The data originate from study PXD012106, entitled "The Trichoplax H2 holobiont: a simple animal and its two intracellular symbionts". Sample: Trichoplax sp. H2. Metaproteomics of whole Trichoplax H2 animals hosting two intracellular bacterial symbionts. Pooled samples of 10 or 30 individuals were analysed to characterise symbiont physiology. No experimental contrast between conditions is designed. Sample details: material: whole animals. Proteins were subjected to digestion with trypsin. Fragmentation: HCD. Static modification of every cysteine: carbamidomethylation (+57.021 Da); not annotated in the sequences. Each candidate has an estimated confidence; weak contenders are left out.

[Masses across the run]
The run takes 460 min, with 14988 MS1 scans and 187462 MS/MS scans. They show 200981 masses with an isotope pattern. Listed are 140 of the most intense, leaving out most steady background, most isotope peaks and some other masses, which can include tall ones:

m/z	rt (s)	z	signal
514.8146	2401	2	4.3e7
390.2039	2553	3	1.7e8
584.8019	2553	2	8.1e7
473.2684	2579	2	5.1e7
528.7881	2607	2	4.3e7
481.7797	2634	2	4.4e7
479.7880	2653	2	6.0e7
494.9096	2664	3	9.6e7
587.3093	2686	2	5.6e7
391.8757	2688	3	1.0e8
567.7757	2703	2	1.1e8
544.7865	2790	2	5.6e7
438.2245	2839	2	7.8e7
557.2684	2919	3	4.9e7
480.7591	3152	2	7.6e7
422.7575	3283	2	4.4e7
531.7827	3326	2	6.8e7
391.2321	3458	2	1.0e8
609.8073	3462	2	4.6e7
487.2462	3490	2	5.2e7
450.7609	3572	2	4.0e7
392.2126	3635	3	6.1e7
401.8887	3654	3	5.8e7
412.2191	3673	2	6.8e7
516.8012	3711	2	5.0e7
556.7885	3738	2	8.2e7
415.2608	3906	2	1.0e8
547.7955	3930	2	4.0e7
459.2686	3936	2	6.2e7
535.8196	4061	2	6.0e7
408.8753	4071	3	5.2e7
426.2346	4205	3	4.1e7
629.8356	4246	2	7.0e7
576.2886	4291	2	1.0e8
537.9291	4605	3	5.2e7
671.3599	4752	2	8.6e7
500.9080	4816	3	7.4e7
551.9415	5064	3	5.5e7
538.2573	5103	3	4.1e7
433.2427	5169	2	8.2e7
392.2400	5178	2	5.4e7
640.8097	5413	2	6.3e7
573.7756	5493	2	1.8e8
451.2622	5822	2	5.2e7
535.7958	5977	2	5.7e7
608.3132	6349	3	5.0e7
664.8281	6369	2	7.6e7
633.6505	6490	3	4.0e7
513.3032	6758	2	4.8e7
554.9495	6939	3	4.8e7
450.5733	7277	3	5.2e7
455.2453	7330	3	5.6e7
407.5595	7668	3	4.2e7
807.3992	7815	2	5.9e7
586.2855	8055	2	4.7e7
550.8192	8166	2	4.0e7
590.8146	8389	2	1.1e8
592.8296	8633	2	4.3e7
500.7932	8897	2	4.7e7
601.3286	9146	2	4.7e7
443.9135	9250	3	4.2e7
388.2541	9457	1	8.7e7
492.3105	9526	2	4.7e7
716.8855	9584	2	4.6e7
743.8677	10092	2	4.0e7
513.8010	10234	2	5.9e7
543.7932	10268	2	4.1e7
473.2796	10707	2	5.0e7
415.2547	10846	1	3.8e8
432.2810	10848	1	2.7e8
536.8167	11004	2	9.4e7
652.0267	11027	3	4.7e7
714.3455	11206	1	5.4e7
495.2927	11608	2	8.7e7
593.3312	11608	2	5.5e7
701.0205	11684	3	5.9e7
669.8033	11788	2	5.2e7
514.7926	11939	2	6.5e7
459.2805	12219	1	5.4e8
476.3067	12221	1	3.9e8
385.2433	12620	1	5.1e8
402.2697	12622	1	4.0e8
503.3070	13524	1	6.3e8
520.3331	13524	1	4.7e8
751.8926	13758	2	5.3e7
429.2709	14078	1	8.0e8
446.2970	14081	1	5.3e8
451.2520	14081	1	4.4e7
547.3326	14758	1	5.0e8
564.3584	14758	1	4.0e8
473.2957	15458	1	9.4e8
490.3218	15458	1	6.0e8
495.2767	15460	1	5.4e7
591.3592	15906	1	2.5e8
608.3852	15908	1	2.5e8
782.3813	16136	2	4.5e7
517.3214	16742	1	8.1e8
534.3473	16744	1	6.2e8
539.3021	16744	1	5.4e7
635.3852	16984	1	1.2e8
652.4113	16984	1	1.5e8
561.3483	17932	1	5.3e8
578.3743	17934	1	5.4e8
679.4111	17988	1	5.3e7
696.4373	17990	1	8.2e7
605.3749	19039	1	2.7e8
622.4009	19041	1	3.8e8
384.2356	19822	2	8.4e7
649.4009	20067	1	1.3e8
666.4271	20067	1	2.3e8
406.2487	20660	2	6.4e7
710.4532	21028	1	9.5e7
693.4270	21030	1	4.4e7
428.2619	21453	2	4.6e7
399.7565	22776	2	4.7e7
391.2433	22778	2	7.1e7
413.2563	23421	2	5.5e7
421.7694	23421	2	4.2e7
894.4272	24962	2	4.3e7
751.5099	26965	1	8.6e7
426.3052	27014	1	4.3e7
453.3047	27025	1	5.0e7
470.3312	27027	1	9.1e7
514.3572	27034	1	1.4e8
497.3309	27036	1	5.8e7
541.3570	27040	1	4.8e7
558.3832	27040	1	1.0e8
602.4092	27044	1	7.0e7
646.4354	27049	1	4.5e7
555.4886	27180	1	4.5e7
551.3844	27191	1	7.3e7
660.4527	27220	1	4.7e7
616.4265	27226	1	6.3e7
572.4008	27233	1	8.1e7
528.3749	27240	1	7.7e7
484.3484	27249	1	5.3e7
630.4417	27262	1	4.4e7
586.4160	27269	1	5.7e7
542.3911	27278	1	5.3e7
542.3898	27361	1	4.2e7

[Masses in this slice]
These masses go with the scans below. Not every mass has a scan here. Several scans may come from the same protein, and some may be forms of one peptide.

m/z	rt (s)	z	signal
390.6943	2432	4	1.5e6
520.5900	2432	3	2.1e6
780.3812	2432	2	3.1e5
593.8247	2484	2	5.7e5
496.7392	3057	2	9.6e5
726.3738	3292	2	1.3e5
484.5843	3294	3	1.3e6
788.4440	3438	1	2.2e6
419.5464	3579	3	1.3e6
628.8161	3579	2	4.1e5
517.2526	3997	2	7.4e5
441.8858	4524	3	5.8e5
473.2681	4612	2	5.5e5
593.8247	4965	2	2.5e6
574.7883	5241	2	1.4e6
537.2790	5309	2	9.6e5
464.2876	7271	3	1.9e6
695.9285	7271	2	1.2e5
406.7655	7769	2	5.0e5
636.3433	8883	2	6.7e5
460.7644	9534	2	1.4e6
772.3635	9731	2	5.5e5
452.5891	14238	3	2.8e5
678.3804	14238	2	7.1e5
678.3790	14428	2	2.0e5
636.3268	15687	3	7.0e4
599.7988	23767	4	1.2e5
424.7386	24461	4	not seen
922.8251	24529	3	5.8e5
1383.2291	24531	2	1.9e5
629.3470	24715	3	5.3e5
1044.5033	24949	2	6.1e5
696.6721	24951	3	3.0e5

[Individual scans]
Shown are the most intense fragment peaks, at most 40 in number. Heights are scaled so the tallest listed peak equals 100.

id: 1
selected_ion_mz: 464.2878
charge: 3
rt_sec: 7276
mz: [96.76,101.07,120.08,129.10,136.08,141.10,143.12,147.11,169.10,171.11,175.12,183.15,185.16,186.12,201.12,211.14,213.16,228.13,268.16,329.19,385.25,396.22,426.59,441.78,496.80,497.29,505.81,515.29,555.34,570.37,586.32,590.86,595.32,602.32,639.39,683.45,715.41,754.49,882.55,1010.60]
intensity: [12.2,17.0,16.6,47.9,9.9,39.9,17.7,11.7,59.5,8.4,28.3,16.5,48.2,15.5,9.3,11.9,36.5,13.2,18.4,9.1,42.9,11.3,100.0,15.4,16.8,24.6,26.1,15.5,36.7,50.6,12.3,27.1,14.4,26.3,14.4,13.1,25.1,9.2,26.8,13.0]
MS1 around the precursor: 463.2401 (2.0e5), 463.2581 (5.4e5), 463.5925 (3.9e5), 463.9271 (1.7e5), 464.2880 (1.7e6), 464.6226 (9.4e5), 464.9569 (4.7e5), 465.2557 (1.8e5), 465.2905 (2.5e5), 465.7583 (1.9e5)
Interpretation: IPAVQGAAIGKPIR (0.99)
Protein: BRO1 domain-containing protein (TRIADDRAFT_38299, B3S8N5, Trichoplax adhaerens)
What each peak is: y1 175.12 | y3 385.25 | y5 570.37 | y6 683.45 | y7 754.49 | y9 882.55 | y9^2 441.78 | y10 1010.60 | y10^2 505.81 | y11^2 555.34 | y12^2 590.86 | y13^2 639.39 | y13^3 426.59 | b2 211.14 | y10-17^2 497.29 | a2 183.15 | int PAV 268.16 | int PAVQ 396.22 | imm Q 101.07

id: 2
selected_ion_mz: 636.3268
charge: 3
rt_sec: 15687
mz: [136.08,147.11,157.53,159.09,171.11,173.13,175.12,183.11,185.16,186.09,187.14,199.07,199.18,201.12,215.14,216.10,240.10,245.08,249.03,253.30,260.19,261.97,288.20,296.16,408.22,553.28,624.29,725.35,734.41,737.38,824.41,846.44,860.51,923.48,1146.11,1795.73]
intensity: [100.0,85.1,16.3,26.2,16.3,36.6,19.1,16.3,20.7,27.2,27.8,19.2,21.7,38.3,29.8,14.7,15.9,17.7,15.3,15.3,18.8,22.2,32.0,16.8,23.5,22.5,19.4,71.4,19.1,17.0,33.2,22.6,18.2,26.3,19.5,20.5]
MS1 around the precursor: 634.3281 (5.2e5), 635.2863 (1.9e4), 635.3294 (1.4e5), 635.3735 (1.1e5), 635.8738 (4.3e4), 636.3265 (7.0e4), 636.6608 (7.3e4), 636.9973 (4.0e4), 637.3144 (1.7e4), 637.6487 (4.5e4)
Interpretation: unknown

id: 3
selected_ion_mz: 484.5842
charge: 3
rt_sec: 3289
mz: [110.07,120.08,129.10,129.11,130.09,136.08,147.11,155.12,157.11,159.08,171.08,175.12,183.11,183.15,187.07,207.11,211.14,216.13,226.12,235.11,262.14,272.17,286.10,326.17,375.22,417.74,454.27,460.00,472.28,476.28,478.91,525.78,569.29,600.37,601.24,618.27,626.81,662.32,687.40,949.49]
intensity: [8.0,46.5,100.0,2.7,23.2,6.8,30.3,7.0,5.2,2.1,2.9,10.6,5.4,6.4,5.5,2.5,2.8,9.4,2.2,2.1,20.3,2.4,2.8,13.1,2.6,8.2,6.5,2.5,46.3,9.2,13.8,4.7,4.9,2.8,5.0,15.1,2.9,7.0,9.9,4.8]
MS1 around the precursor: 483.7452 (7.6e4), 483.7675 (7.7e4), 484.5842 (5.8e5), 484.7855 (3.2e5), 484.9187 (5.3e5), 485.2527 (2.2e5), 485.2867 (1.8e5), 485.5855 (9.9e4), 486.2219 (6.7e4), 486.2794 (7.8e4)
Interpretation: KADSTDFSKPLDK (0.99)
Protein: BRO1 domain-containing protein (TRIADDRAFT_38299, B3S8N5, Trichoplax adhaerens)
What each peak is: y1 147.11 | y2 262.14 | y3 375.22 | y4 472.28 | y5 600.37 | y6 687.40 | y7^2 417.74 | y8 949.49 | y9^2 525.78 | y10^2 569.29 | y11^2 626.81 | y12^2 662.32 | b6 618.27 | y1-18 129.10 | y1-17 130.09 | y4-18 454.27 | b2-17 183.11 | b6-17 601.24 | precursor-17^3 478.91 | int AD-28 159.08 | int PL-28 183.15 | int AD 187.07 | int FS-28 207.11 | int PL 211.14 | int SK 216.13 | int FS 235.11 | int PLD 326.17 | imm F 120.08

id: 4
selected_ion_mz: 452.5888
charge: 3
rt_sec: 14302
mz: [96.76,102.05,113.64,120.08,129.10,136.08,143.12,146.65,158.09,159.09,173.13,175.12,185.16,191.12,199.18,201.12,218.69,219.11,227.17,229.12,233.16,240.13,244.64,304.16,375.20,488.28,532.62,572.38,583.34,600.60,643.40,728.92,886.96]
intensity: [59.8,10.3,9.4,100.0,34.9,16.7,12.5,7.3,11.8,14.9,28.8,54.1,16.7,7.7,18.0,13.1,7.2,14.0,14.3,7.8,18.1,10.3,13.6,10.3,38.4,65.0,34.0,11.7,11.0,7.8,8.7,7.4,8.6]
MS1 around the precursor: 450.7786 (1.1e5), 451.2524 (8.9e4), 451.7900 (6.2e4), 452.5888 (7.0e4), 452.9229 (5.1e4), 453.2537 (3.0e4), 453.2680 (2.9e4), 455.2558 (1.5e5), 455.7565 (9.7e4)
Interpretation: LIDQIDGIIAER (0.99)
Protein: BRO1 domain-containing protein (TRIADDRAFT_38299, B3S8N5, Trichoplax adhaerens)
What each peak is: y1 175.12 | y2 304.16 | y3 375.20 | y4 488.28 | y4^2 244.64 | b2 227.17 | b5 583.34 | y1-17 158.09 | a2 199.18 | imm E 102.05

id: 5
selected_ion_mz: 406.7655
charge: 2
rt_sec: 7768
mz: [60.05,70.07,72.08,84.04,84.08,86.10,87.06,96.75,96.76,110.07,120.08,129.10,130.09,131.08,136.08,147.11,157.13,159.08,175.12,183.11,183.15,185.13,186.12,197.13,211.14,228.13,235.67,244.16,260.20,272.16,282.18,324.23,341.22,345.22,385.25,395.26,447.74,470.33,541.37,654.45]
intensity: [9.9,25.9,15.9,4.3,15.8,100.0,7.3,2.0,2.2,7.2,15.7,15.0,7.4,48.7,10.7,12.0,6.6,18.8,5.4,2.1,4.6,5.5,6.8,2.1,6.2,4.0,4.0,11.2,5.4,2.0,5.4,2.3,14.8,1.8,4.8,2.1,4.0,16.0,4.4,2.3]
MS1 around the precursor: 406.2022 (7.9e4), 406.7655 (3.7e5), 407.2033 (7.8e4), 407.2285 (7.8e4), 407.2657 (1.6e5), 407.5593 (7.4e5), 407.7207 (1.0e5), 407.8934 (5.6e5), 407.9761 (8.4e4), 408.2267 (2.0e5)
Interpretation: SALAPIIK (0.99)
Protein: Intraflagellar transport protein 81 homolog (TRIADDRAFT_19806, B3RM19, Trichoplax adhaerens)
What each peak is: y1 147.11 | y2 260.20 | y4 470.33 | y4^2 235.67 | y5 541.37 | y6 654.45 | b2 159.08 | b3 272.16 | y1-18 129.10 | y1-17 130.09 | a1 60.05 | a2 131.08 | a3 244.16 | int AL-28 157.13 | int PI-28 183.15 | int AL 185.13 | int PI 211.14 | int LAP 282.18 | int PII 324.23 | int LAPI 395.26 | imm P 70.07 | imm K-17 84.08 | imm L/I 86.10

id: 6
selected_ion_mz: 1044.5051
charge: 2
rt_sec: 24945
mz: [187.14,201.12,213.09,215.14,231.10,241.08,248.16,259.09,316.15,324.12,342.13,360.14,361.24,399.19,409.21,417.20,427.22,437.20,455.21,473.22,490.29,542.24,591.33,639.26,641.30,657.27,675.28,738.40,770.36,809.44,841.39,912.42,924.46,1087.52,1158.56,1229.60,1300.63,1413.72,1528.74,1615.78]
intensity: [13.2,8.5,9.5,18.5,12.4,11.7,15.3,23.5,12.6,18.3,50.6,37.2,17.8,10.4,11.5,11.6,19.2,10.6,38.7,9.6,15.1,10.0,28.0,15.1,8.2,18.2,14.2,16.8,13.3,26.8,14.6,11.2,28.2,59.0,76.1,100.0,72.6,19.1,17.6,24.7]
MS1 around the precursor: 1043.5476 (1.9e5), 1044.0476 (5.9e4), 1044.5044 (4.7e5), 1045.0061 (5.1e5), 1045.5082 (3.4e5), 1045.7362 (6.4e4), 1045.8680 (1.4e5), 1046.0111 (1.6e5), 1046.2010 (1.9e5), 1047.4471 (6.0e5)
Interpretation: EETLSDLAAAYDAFTELTK (0.99)
Protein: BRO1 domain-containing protein (TRIADDRAFT_38299, B3S8N5, Trichoplax adhaerens)
What each peak is: y2 248.16 | y3 361.24 | y4 490.29 | y5 591.33 | y6 738.40 | y7 809.44 | y8 924.46 | y9 1087.52 | y10 1158.56 | y11 1229.60 | y12 1300.63 | y13 1413.72 | y14 1528.74 | y15 1615.78 | b2 259.09 | b3 360.14 | b4 473.22 | b6 675.28 | b2-18 241.08 | b3-18 342.13 | b4-18 455.21 | b5-18 542.24 | b6-18 657.27 | b7-18 770.36 | b8-18 841.39 | b9-18 912.42 | a2 231.10 | int TL-28 187.14 | int LS 201.12 | int TL 215.14 | int LSD 316.15 | int TLSD 417.20

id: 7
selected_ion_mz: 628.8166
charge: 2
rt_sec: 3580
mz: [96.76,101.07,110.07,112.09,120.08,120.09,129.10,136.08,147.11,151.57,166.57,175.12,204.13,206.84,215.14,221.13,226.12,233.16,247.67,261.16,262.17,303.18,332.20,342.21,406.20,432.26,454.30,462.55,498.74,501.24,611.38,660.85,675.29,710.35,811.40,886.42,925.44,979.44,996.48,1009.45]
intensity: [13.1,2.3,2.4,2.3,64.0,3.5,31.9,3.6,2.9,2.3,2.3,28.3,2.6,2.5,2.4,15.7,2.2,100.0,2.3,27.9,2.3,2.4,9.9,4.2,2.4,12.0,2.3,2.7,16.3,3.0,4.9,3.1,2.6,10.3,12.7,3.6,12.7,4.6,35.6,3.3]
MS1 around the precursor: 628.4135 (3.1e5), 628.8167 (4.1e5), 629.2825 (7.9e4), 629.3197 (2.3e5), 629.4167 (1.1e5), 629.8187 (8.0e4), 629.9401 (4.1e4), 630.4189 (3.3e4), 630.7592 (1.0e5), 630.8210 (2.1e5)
Interpretation: FIANTYDKER (0.99)
Protein: BRO1 domain-containing protein (TRIADDRAFT_38299, B3S8N5, Trichoplax adhaerens)
What each peak is: y1 175.12 | y3 432.26 | y6 811.40 | y6^2 406.20 | y7 925.44 | y8 996.48 | y8^2 498.74 | b2 261.16 | b3 332.20 | b6 710.35 | y8-17 979.44 | a2 233.16 | imm R-17 112.09 | imm F 120.08 | imm Y 136.08

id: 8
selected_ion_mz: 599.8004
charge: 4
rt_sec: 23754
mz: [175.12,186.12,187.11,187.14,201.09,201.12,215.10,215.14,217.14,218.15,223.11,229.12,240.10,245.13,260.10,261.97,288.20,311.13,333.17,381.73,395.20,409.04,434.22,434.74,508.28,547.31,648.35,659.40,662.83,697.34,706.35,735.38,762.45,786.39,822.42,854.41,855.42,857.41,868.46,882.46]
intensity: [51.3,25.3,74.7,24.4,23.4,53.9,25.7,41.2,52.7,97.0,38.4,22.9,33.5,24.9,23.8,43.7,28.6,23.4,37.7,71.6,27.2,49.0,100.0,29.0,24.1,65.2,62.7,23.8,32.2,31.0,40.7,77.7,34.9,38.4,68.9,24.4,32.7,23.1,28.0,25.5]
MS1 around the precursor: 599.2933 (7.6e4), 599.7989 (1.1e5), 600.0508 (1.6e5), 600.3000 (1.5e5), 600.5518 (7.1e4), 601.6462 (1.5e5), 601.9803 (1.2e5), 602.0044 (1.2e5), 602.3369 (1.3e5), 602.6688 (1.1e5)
Interpretation: LKHASSLMQQAESYSSTLTDAK (0.90)
Protein: BRO1 domain-containing protein (TRIADDRAFT_38299, B3S8N5, Trichoplax adhaerens)
What each peak is: y2 218.15 | y3 333.17 | y4 434.22 | y5 547.31 | y6 648.35 | y7 735.38 | y8 822.42 | b8 868.46 | b8^2 434.74 | b12^2 662.83 | b13^2 706.35 | y2-17 201.12 | b4-17^2 217.14 | b13-18^2 697.34 | int TL-28 187.14 | int AE 201.09 | int TL 215.14 | int MQ 260.10

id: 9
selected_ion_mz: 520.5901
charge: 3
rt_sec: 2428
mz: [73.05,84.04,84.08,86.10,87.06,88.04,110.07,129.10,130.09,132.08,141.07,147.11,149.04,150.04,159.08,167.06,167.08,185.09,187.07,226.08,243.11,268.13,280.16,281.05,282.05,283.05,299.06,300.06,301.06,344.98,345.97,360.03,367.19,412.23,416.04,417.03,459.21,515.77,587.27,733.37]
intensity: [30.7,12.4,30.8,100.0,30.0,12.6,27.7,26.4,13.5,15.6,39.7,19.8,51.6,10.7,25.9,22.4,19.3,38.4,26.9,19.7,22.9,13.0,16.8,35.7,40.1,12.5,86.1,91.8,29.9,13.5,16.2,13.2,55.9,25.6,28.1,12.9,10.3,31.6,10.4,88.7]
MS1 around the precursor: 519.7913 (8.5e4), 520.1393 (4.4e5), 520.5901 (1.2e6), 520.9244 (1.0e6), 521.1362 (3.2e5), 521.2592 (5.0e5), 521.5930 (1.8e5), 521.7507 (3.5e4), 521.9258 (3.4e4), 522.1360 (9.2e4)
Interpretation: ADNQTPSIPSHHQK (0.90)
Protein: BRO1 domain-containing protein (TRIADDRAFT_38299, B3S8N5, Trichoplax adhaerens)
What each peak is: y1 147.11 | y3 412.23 | y6 733.37 | y6^2 367.19 | y9^2 515.77 | b2 187.07 | y1-18 129.10 | y1-17 130.09 | a2 159.08 | int PSHH 459.21 | int PSHHQ 587.27 | imm Q-17 84.04 | imm K-17 84.08 | imm L/I 86.10 | imm N 87.06 | imm D 88.04 | imm H 110.07

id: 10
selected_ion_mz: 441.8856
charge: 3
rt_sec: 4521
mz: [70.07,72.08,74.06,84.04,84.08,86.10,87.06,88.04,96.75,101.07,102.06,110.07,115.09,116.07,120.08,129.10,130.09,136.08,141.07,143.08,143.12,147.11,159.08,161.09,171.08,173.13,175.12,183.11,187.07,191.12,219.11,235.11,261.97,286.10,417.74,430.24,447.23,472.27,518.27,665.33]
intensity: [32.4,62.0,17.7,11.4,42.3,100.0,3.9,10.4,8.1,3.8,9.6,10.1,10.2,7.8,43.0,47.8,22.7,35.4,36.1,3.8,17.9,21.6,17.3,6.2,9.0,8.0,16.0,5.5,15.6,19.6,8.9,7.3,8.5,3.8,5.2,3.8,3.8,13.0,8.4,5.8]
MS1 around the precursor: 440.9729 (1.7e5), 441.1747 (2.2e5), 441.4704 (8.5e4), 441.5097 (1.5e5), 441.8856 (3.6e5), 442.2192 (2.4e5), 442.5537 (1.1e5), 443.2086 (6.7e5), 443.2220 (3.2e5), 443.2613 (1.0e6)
Relative to scan 3, the neutral mass is about 128.10 Da lighter. Shared peaks include scan 3's y1, y4 and y7^2.
Interpretation: ADSTDFSKPLDK (0.90)
Protein: BRO1 domain-containing protein (TRIADDRAFT_38299, B3S8N5, Trichoplax adhaerens)
What each peak is: y1 147.11 | y1^2 74.06 | y4 472.27 | y7^2 417.74 | b2 187.07 | y1-18 129.10 | y1-17 130.09 | a2 159.08 | imm P 70.07 | imm K-17 84.08 | imm L/I 86.10 | imm D 88.04 | imm F 120.08

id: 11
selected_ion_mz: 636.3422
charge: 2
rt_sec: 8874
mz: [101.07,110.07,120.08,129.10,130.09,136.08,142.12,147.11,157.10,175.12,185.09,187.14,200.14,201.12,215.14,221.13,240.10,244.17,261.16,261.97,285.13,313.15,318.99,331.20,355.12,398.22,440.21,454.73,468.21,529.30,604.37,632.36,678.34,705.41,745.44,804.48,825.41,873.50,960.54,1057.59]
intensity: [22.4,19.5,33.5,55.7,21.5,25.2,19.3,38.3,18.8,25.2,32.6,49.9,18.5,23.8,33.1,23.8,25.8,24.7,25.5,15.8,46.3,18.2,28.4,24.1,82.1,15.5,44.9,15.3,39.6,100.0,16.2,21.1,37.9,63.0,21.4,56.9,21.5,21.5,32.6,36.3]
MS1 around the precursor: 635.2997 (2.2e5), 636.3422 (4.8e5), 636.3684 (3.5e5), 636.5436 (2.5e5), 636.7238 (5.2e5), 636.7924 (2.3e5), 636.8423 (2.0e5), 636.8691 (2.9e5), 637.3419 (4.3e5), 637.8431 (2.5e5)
Interpretation: (pyro)-QQDLVTSELKK (0.90)
Protein: BRO1 domain-containing protein (TRIADDRAFT_38299, B3S8N5, Trichoplax adhaerens)
What each peak is: y1 147.11 | y5 604.37 | y6 705.41 | y7 804.48 | b2 240.10 | b3 355.12 | b4 468.21 | y1-18 129.10 | y1-17 130.09 | a4 440.21 | imm Q 101.07

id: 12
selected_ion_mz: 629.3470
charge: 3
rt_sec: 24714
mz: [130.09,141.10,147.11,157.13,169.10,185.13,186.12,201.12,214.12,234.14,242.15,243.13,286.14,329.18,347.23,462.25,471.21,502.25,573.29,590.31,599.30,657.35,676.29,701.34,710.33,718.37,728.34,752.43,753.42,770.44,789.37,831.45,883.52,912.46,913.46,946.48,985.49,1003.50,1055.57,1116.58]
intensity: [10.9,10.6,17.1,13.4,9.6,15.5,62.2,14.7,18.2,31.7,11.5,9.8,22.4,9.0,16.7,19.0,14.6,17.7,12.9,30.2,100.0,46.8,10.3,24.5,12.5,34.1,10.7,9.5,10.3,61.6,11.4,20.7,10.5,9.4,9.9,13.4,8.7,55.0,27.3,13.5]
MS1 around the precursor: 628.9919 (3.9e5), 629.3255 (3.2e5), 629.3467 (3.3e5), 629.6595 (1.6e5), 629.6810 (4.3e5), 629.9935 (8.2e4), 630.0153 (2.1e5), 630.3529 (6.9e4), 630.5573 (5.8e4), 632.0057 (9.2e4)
Interpretation: KTELQGLLGDLQQDLSK (0.99)
Protein: BRO1 domain-containing protein (TRIADDRAFT_38299, B3S8N5, Trichoplax adhaerens)
What each peak is: y1 147.11 | y2 234.14 | y3 347.23 | y4 462.25 | y5 590.31 | y6 718.37 | y7 831.45 | y8 946.48 | y9 1003.50 | y10 1116.58 | b6 657.35 | b6^2 329.18 | b7 770.44 | b8 883.52 | b10 1055.57 | y1-17 130.09 | y5-17 573.29 | y6-17 701.34 | y9-18 985.49 | b7-18 752.43 | int LS 201.12 | int LQ 242.15 | int EL 243.13 | int LGD 286.14
Likely also present: NVFDEAILAALEPPEEK/3 at m/z 628.99, with b2 214.12 | y4 502.25 | y5 599.30 | b6 676.29 | y6 728.34 | b7 789.37 | y8 912.46

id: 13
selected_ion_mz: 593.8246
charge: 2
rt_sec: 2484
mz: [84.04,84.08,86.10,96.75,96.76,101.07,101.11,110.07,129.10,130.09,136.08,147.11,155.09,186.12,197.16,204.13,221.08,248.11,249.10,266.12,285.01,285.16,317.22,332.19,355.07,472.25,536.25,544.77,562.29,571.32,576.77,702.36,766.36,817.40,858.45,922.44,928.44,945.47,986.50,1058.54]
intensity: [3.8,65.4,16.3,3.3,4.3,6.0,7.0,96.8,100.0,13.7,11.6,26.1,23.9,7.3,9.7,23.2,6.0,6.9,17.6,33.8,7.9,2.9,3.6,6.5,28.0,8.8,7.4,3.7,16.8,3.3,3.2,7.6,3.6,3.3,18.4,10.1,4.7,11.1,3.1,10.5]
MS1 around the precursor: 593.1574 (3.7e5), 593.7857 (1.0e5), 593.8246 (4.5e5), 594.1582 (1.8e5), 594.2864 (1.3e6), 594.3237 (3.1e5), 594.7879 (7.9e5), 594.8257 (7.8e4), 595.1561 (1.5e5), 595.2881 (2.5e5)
Interpretation: KIQEQENLGK (0.99)
Protein: Intraflagellar transport protein 81 homolog (TRIADDRAFT_19806, B3RM19, Trichoplax adhaerens)
What each peak is: y1 147.11 | y2 204.13 | y3 317.22 | y7 817.40 | y8 945.47 | y9 1058.54 | y1-18 129.10 | y1-17 130.09 | y2-18 186.12 | y8-17 928.44 | a1 101.11 | imm E-18 84.04 | imm K-17 84.08 | imm L/I 86.10 | imm Q 101.07

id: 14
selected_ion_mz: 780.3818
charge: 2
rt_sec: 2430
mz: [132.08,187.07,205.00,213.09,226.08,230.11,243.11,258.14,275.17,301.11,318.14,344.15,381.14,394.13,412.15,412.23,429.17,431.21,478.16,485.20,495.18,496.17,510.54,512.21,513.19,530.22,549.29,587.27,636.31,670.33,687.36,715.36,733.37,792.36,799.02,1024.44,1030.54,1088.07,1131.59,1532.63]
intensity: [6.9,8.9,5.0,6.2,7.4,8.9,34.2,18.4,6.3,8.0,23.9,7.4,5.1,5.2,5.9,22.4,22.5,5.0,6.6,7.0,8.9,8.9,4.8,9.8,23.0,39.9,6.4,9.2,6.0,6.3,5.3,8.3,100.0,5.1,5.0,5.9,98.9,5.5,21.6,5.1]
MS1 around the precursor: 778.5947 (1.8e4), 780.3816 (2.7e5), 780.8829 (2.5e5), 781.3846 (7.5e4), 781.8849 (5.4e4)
The same neutral mass as scan 9, in a different charge state and at about the same time. Recurring here: scan 9's b2, y3 and y6.
Interpretation: ADNQTPSIPSHHQK (0.99)
Protein: BRO1 domain-containing protein (TRIADDRAFT_38299, B3S8N5, Trichoplax adhaerens)
What each peak is: y2 275.17 | y3 412.23 | y4 549.29 | y5 636.31 | y6 733.37 | y9 1030.54 | y10 1131.59 | y12^2 687.36 | b2 187.07 | b3 301.11 | b4 429.17 | b5 530.22 | y2-17 258.14 | y6-18 715.36 | b4-17 412.15 | b5-18 512.21 | b5-17 513.19 | int QT 230.11 | int NQ 243.11 | int NQT 344.15 | int PSHHQ 587.27

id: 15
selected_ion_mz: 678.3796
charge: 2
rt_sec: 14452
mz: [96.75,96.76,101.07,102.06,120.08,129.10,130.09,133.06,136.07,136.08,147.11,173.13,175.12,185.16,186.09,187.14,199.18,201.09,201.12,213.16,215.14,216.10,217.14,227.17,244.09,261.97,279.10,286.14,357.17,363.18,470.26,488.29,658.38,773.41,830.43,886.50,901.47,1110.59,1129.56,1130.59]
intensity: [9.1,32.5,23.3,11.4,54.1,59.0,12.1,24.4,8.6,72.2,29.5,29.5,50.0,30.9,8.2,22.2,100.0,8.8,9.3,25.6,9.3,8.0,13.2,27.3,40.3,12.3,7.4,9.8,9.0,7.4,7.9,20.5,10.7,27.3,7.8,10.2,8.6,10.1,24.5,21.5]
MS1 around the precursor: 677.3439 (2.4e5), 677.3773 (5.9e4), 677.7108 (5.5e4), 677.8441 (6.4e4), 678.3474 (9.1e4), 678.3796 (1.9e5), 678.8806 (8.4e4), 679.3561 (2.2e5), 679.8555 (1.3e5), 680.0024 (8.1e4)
The same neutral mass as scan 4, at another charge, but 2 min later. Recurring here: that scan's b2, y1 and y4.
Interpretation: LIDQIDGIIAER (0.99)
Protein: BRO1 domain-containing protein (TRIADDRAFT_38299, B3S8N5, Trichoplax adhaerens)
What each peak is: y1 175.12 | y4 488.29 | y6 658.38 | y7 773.41 | y8 886.50 | b2 227.17 | b4 470.26 | a2 199.18 | int IDG 286.14 | int IDQ 357.17 | imm Q 101.07 | imm E 102.06

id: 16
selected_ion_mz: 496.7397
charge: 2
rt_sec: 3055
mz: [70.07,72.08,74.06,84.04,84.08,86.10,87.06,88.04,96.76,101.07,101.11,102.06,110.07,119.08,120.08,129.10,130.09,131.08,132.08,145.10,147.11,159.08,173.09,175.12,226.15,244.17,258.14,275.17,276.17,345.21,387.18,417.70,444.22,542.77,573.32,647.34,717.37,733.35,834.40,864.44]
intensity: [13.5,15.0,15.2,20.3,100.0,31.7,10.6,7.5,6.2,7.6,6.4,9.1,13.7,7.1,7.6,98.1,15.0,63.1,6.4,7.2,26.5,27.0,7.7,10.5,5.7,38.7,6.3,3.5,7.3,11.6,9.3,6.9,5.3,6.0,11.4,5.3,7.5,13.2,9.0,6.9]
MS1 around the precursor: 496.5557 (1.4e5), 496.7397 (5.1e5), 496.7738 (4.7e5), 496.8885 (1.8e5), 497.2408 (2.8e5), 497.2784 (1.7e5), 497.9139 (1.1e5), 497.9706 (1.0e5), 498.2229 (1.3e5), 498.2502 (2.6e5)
Interpretation: SATCDITPK (0.99)
Protein: BRO1 domain-containing protein (TRIADDRAFT_38299, B3S8N5, Trichoplax adhaerens)
What each peak is: y1 147.11 | y2 244.17 | y3 345.21 | y5 573.32 | y6 733.35 | y7 834.40 | y7^2 417.70 | b2 159.08 | y1-18 129.10 | y1-17 130.09 | y2-18 226.15 | y8-18^2 444.22 | a2 131.08 | imm P 70.07 | imm T 74.06 | imm K-17 84.08 | imm L/I 86.10 | imm D 88.04 | imm K 101.11

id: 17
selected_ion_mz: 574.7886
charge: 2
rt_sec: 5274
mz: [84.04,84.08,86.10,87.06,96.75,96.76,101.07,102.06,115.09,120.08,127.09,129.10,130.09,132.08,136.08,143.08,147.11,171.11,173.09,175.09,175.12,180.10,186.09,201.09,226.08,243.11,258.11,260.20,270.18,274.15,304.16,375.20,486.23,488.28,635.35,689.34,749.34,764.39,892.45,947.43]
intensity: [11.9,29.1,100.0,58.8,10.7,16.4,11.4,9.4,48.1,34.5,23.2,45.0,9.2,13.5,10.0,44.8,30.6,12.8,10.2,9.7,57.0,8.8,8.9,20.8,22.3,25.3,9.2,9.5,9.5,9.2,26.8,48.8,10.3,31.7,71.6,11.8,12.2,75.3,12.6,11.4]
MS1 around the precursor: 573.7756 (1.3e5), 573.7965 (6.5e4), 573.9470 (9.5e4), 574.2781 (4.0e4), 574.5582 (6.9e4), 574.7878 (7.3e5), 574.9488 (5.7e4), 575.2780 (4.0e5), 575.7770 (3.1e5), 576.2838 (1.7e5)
Interpretation: AANQEFLAER (0.99)
Protein: BRO1 domain-containing protein (TRIADDRAFT_38299, B3S8N5, Trichoplax adhaerens)
What each peak is: y1 175.12 | y2 304.16 | y3 375.20 | y4 488.28 | y5 635.35 | y6 764.39 | y7 892.45 | b2 143.08 | a2 115.09 | int AE-28 173.09 | int AN 186.09 | int AE 201.09 | int NQ 243.11 | int QE 258.11 | imm E-18 84.04 | imm L/I 86.10 | imm N 87.06 | imm Q 101.07 | imm E 102.06 | imm F 120.08

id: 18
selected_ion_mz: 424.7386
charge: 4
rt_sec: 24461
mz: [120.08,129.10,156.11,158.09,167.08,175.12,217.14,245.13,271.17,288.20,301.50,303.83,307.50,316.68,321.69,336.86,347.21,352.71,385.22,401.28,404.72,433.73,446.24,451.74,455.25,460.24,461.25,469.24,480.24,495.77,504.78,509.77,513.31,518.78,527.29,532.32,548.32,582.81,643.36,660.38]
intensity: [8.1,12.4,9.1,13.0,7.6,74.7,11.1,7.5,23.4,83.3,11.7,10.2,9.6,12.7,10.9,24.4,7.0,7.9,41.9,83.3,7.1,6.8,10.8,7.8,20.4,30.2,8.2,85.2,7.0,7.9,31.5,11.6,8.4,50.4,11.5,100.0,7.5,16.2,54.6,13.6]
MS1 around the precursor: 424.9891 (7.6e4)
Interpretation: RLDKHESAVQMLLR (0.99)
Protein: BRO1 domain-containing protein (TRIADDRAFT_38299, B3S8N5, Trichoplax adhaerens)
What each peak is: y1 175.12 | y2 288.20 | y3 401.28 | y4 532.32 | y5 660.38 | b3 385.22 | b4 513.31 | b7^2 433.73 | b8^2 469.24 | b9^2 518.78 | b10^2 582.81 | y1-17 158.09 | y2-17 271.17 | y5-17 643.36 | b5-18^2 316.68 | b8-18^2 460.24 | b9-18^2 509.77 | int ML-28 217.14 | int ML 245.13

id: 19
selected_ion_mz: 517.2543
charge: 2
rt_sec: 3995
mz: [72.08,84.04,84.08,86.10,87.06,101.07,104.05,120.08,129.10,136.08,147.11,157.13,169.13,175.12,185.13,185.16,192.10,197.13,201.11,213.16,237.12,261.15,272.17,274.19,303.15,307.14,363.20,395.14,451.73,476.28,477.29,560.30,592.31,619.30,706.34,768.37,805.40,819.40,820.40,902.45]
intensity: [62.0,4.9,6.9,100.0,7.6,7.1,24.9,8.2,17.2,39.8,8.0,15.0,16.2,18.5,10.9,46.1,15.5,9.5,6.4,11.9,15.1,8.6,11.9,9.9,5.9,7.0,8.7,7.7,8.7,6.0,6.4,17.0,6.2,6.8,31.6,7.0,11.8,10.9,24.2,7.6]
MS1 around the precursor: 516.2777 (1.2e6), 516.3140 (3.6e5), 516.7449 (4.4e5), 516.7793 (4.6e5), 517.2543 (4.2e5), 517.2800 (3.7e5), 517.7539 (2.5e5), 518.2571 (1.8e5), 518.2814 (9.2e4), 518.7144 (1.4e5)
Interpretation: MPVSESEVR (0.99)
Protein: BRO1 domain-containing protein (TRIADDRAFT_38299, B3S8N5, Trichoplax adhaerens)
What each peak is: y1 175.12 | y2 274.19 | y5 619.30 | y6 706.34 | y7 805.40 | y8 902.45 | y8^2 451.73 | y4-17^2 237.12 | a2 201.11 | imm V 72.08 | imm E-18 84.04 | imm M 104.05

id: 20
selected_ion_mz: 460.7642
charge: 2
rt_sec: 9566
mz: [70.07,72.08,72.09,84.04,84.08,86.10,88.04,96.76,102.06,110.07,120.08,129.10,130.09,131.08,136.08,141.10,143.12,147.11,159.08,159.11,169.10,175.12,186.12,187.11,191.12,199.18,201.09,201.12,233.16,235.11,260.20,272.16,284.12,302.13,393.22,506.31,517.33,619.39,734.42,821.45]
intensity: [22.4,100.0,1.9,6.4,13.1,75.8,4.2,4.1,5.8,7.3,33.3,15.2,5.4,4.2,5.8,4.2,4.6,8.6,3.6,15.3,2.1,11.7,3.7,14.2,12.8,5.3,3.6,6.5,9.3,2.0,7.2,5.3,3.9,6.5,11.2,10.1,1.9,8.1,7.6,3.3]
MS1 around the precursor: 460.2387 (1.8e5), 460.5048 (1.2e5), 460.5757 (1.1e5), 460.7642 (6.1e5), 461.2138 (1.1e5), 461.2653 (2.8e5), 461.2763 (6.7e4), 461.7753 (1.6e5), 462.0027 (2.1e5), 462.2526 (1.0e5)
Interpretation: VSDLIFAR (0.99)
Protein: BRO1 domain-containing protein (TRIADDRAFT_38299, B3S8N5, Trichoplax adhaerens)
What each peak is: y1 175.12 | y3 393.22 | y4 506.31 | y5 619.39 | y6 734.42 | y7 821.45 | b2 187.11 | b3 302.13 | b2-18 169.10 | b3-18 284.12 | a2 159.11 | imm V 72.08 | imm L/I 86.10 | imm D 88.04 | imm F 120.08

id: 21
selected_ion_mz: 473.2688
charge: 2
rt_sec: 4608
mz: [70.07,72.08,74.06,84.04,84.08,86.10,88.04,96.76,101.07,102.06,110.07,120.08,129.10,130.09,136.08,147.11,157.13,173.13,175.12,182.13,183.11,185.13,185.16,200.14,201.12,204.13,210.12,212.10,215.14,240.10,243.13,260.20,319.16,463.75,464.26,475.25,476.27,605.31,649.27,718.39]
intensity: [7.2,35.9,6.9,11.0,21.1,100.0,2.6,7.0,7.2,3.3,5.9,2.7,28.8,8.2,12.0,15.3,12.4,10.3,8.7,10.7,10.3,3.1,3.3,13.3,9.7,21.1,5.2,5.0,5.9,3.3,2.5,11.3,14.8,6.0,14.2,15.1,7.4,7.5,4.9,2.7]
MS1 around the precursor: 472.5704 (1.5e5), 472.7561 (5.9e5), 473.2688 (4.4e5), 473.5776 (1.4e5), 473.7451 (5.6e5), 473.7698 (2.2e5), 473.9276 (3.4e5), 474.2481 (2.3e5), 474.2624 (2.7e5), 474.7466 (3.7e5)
Interpretation: QVIESELK (0.90)
Protein: BRO1 domain-containing protein (TRIADDRAFT_38299, B3S8N5, Trichoplax adhaerens)
What each peak is: y1 147.11 | y2 260.20 | y4 476.27 | y5 605.31 | y6 718.39 | y1-18 129.10 | y1-17 130.09 | b2-18 210.12 | a1 101.07 | a2 200.14 | precursor-18^2 464.26 | int IE-28 215.14 | int IE 243.13 | imm V 72.08 | imm E-18 84.04 | imm K-17 84.08 | imm L/I 86.10 | imm E 102.06

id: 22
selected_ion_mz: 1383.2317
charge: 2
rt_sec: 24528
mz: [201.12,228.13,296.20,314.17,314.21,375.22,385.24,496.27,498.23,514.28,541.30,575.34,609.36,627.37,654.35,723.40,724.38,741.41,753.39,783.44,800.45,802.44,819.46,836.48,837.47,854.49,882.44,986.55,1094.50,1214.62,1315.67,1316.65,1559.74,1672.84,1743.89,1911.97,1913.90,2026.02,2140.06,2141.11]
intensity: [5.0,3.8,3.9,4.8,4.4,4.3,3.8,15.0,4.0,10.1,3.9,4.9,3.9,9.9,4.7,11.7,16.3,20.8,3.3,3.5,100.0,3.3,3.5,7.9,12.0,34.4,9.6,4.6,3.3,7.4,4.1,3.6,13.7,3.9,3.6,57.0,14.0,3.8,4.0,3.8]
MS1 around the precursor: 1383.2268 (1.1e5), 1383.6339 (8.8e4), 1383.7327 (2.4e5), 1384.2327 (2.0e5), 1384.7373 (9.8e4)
Interpretation: SLLAELNLPAAIEDTGGNSVPQSLLDK (0.99)
Protein: BRO1 domain-containing protein (TRIADDRAFT_38299, B3S8N5, Trichoplax adhaerens)
What each peak is: y3 375.22 | y5 575.34 | y7 800.45 | y9 986.55 | y12 1214.62 | y13 1315.67 | y15 1559.74 | y16 1672.84 | y19 1911.97 | b2 201.12 | b3 314.21 | b4 385.24 | b5 514.28 | b6 627.37 | b7 741.41 | b8 854.49 | b3-18 296.20 | b5-18 496.27 | b6-18 609.36 | b7-18 723.40 | b7-17 724.38 | b8-18 836.48 | b8-17 837.47 | int LN 228.13 | int LAE 314.17

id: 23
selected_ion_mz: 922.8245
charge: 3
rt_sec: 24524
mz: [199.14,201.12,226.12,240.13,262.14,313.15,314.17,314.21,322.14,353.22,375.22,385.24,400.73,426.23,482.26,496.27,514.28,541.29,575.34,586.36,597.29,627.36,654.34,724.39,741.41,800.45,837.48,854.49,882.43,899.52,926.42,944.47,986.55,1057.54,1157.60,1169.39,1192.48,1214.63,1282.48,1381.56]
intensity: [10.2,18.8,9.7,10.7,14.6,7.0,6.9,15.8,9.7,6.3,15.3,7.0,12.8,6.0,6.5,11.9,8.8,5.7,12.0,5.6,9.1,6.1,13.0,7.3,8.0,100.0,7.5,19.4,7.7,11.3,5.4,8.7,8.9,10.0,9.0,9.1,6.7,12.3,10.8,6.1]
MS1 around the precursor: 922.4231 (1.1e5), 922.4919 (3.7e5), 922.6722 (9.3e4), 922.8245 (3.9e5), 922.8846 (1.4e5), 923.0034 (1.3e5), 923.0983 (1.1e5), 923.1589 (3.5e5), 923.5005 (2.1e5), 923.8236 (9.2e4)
Interpretation: SLLAELNLPAAIEDTGGNSVPQSLLDK via the M+1 peak (0.99)
Protein: BRO1 domain-containing protein (TRIADDRAFT_38299, B3S8N5, Trichoplax adhaerens)
What each peak is: y2 262.14 | y3 375.22 | y5 575.34 | y7 800.45 | y7^2 400.73 | y8 899.52 | y9 986.55 | y11 1157.60 | y12 1214.63 | b2 201.12 | b3 314.21 | b4 385.24 | b5 514.28 | b6 627.36 | b7 741.41 | b8 854.49 | b5-18 496.27 | b7-17 724.39 | int PQ 226.12 | int PAA 240.13 | int PQS 313.15 | int LAE 314.17 | int LPAA 353.22 | int PQSL 426.23 | int PAAIE 482.26 | int PAAIED 597.29 | int PQSLLD 654.34

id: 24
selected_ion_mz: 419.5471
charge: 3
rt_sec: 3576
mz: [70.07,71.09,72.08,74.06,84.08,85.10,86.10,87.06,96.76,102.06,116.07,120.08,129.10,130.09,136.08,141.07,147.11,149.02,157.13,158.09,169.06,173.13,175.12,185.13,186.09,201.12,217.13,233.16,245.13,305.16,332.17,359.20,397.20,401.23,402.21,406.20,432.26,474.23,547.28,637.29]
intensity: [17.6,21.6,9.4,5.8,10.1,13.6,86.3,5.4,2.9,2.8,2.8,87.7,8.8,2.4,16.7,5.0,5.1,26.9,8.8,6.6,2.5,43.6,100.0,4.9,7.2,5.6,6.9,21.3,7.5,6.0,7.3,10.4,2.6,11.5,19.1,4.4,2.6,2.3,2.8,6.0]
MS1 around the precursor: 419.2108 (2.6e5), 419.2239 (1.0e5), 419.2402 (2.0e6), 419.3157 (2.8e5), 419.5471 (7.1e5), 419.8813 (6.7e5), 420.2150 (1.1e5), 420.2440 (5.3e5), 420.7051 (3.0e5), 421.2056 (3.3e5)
The same neutral mass as scan 7, in a different charge state and at about the same time. Recurring here: scan 7's y1, y3 and y6^2.
Interpretation: FIANTYDKER (0.90)
Protein: BRO1 domain-containing protein (TRIADDRAFT_38299, B3S8N5, Trichoplax adhaerens)
What each peak is: y1 175.12 | y3 432.26 | y6^2 406.20 | b5 547.28 | y1-17 158.09 | y6-18^2 397.20 | a2 233.16 | int IA-28 157.13 | int IA 185.13 | int AN 186.09 | imm T 74.06 | imm K-17 84.08 | imm L/I 86.10 | imm N 87.06 | imm E 102.06 | imm F 120.08 | imm Y 136.08

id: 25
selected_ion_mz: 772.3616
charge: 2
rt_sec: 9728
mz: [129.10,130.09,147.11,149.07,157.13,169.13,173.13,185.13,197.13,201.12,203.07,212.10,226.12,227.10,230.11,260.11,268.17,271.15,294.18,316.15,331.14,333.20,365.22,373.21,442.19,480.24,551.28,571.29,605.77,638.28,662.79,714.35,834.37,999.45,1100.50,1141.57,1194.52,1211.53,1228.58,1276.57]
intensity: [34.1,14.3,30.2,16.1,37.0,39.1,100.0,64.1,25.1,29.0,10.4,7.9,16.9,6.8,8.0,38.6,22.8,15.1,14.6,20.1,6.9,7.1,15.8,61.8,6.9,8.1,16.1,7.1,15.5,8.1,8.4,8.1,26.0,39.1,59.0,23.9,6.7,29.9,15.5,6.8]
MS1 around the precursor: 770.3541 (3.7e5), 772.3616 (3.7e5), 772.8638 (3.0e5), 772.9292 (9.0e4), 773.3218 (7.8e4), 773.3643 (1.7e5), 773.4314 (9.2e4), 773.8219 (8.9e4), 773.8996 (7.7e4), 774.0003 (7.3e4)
Interpretation: IAMQTGNNYADAFK (0.99)
Protein: BRO1 domain-containing protein (TRIADDRAFT_38299, B3S8N5, Trichoplax adhaerens)
What each peak is: y1 147.11 | y2 294.18 | y3 365.22 | y4 480.24 | y5 551.28 | y6 714.35 | y9 999.45 | y10 1100.50 | b2 185.13 | y1-18 129.10 | y1-17 130.09 | y11-17 1211.53 | y11-18^2 605.77 | a2 157.13 | int AMQ 331.14

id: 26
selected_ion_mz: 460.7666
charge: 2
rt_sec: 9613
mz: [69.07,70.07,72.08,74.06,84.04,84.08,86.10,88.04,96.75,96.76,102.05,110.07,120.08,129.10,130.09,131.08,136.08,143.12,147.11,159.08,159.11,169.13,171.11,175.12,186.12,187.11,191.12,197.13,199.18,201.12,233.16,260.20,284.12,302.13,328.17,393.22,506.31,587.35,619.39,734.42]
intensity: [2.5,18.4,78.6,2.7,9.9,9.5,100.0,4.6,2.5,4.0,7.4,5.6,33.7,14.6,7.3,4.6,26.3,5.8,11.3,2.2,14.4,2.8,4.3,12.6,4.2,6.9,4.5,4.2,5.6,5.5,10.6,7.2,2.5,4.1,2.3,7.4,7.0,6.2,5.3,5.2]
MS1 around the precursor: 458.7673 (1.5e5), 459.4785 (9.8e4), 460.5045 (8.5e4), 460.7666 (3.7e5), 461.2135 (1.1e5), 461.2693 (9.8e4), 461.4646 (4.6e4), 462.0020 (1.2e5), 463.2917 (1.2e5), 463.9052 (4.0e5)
The same precursor as scan 20. The peaks in common include scan 20's b2, b3, y1, y3, y4, y5 and y6.
Interpretation: VSDLIFAR (0.90)
Protein: BRO1 domain-containing protein (TRIADDRAFT_38299, B3S8N5, Trichoplax adhaerens)
What each peak is: y1 175.12 | y3 393.22 | y4 506.31 | y5 619.39 | y6 734.42 | b2 187.11 | b3 302.13 | b3-18 284.12 | a2 159.11 | imm V 72.08 | imm L/I 86.10 | imm D 88.04 | imm F 120.08

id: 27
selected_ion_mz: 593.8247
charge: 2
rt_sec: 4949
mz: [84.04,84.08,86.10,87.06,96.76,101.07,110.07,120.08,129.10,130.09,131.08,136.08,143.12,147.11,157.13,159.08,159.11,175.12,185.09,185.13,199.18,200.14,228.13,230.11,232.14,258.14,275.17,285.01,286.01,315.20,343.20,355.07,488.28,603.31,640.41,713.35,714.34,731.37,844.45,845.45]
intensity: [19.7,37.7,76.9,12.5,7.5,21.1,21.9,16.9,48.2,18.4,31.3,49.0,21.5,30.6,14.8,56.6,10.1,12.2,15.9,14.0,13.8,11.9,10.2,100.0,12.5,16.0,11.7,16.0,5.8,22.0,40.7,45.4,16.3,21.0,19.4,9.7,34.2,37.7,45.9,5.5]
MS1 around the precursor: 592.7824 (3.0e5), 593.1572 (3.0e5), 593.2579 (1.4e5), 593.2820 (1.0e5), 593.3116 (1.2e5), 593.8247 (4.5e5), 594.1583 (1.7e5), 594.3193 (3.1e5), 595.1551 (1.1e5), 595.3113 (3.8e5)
Interpretation: SAALIQDGGVQK (0.99)
Protein: BRO1 domain-containing protein (TRIADDRAFT_38299, B3S8N5, Trichoplax adhaerens)
What each peak is: y1 147.11 | y2 275.17 | y5 488.28 | y6 603.31 | y7 731.37 | y8 844.45 | b2 159.08 | b3 230.11 | b4 343.20 | y1-18 129.10 | y1-17 130.09 | y2-17 258.14 | y7-18 713.35 | y7-17 714.34 | a2 131.08 | a4 315.20 | int AL-28 157.13 | int AL 185.13 | int VQ-28 200.14 | int VQ 228.13 | imm Q-17 84.04 | imm K-17 84.08 | imm L/I 86.10 | imm Q 101.07

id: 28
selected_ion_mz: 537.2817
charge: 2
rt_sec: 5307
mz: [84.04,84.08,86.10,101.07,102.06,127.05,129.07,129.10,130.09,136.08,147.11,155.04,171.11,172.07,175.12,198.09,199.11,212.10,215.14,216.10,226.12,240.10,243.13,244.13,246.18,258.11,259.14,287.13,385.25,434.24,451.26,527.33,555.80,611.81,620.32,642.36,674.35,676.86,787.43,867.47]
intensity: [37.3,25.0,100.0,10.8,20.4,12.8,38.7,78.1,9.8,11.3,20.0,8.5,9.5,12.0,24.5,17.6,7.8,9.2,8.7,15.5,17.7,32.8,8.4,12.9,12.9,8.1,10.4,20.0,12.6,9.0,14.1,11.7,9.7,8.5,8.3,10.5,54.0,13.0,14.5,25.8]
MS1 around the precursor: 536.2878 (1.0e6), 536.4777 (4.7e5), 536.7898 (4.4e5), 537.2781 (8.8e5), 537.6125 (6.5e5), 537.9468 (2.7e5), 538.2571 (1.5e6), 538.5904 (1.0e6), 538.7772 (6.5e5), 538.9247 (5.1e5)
Interpretation: ASGAIGEELAR (0.90)
Protein: BRO1 domain-containing protein (TRIADDRAFT_38299, B3S8N5, Trichoplax adhaerens)
What each peak is: y1 175.12 | y6 674.35 | y7 787.43 | b3 216.10 | b4 287.13 | b3-18 198.09 | a4 259.14 | imm E-18 84.04 | imm L/I 86.10 | imm E 102.06

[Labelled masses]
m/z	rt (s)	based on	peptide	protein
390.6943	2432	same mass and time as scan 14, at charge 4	ADNQTPSIPSHHQK	BRO1 domain-containing protein (B3S8N5)
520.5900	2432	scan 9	ADNQTPSIPSHHQK	BRO1 domain-containing protein (B3S8N5)
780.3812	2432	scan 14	ADNQTPSIPSHHQK	BRO1 domain-containing protein (B3S8N5)
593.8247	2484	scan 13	KIQEQENLGK	Intraflagellar transport protein 81 homolog (B3RM19)
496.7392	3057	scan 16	SATCDITPK	BRO1 domain-containing protein (B3S8N5)
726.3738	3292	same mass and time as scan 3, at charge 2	KADSTDFSKPLDK	BRO1 domain-containing protein (B3S8N5)
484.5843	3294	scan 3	KADSTDFSKPLDK	BRO1 domain-containing protein (B3S8N5)
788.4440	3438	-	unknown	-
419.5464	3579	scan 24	FIANTYDKER	BRO1 domain-containing protein (B3S8N5)
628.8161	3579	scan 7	FIANTYDKER	BRO1 domain-containing protein (B3S8N5)
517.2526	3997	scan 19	MPVSESEVR	BRO1 domain-containing protein (B3S8N5)
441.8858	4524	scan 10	ADSTDFSKPLDK	BRO1 domain-containing protein (B3S8N5)
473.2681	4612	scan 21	QVIESELK	BRO1 domain-containing protein (B3S8N5)
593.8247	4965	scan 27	SAALIQDGGVQK	BRO1 domain-containing protein (B3S8N5)
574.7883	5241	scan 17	AANQEFLAER	BRO1 domain-containing protein (B3S8N5)
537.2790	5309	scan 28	ASGAIGEELAR	BRO1 domain-containing protein (B3S8N5)
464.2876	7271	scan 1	IPAVQGAAIGKPIR	BRO1 domain-containing protein (B3S8N5)
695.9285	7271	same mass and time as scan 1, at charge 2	IPAVQGAAIGKPIR	BRO1 domain-containing protein (B3S8N5)
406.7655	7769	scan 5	SALAPIIK	Intraflagellar transport protein 81 homolog (B3RM19)
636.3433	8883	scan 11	(pyro)-QQDLVTSELKK	BRO1 domain-containing protein (B3S8N5)
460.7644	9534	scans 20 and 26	VSDLIFAR	BRO1 domain-containing protein (B3S8N5)
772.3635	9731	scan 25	IAMQTGNNYADAFK	BRO1 domain-containing protein (B3S8N5)
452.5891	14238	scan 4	LIDQIDGIIAER	BRO1 domain-containing protein (B3S8N5)
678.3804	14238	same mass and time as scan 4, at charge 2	LIDQIDGIIAER	BRO1 domain-containing protein (B3S8N5)
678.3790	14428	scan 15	LIDQIDGIIAER	BRO1 domain-containing protein (B3S8N5)
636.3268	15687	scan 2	unknown	-
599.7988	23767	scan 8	LKHASSLMQQAESYSSTLTDAK	BRO1 domain-containing protein (B3S8N5)
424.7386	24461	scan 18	RLDKHESAVQMLLR	BRO1 domain-containing protein (B3S8N5)
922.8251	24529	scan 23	SLLAELNLPAAIEDTGGNSVPQSLLDK via the M+1 peak	BRO1 domain-containing protein (B3S8N5)
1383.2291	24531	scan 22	SLLAELNLPAAIEDTGGNSVPQSLLDK	BRO1 domain-containing protein (B3S8N5)
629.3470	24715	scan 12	KTELQGLLGDLQQDLSK	BRO1 domain-containing protein (B3S8N5)
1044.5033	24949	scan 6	EETLSDLAAAYDAFTELTK	BRO1 domain-containing protein (B3S8N5)
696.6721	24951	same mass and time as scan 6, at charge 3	EETLSDLAAAYDAFTELTK	BRO1 domain-containing protein (B3S8N5)

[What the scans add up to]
- Scans 1, 3, 4, 6, 7, 8, 9, 10, 11, 12, 14, 15, 16, 17, 18, 19, 20, 21, 22, 23, 24, 25, 26, 27 and 28: 20 peptides of BRO1 domain-containing protein (TRIADDRAFT_38299, B3S8N5, Trichoplax adhaerens). These scans cover residues 12-34, 54-67, 79-87, 212-225, 265-297, 328-341, 373-383, 393-431, 554-582, 630-639, 649-667 and 690-728 of its 849 residues.
- Scans 5 and 13: 2 peptides of Intraflagellar transport protein 81 homolog (TRIADDRAFT_19806, B3RM19, Trichoplax adhaerens). These scans cover residues 504-511 and 606-615 of its 678 residues.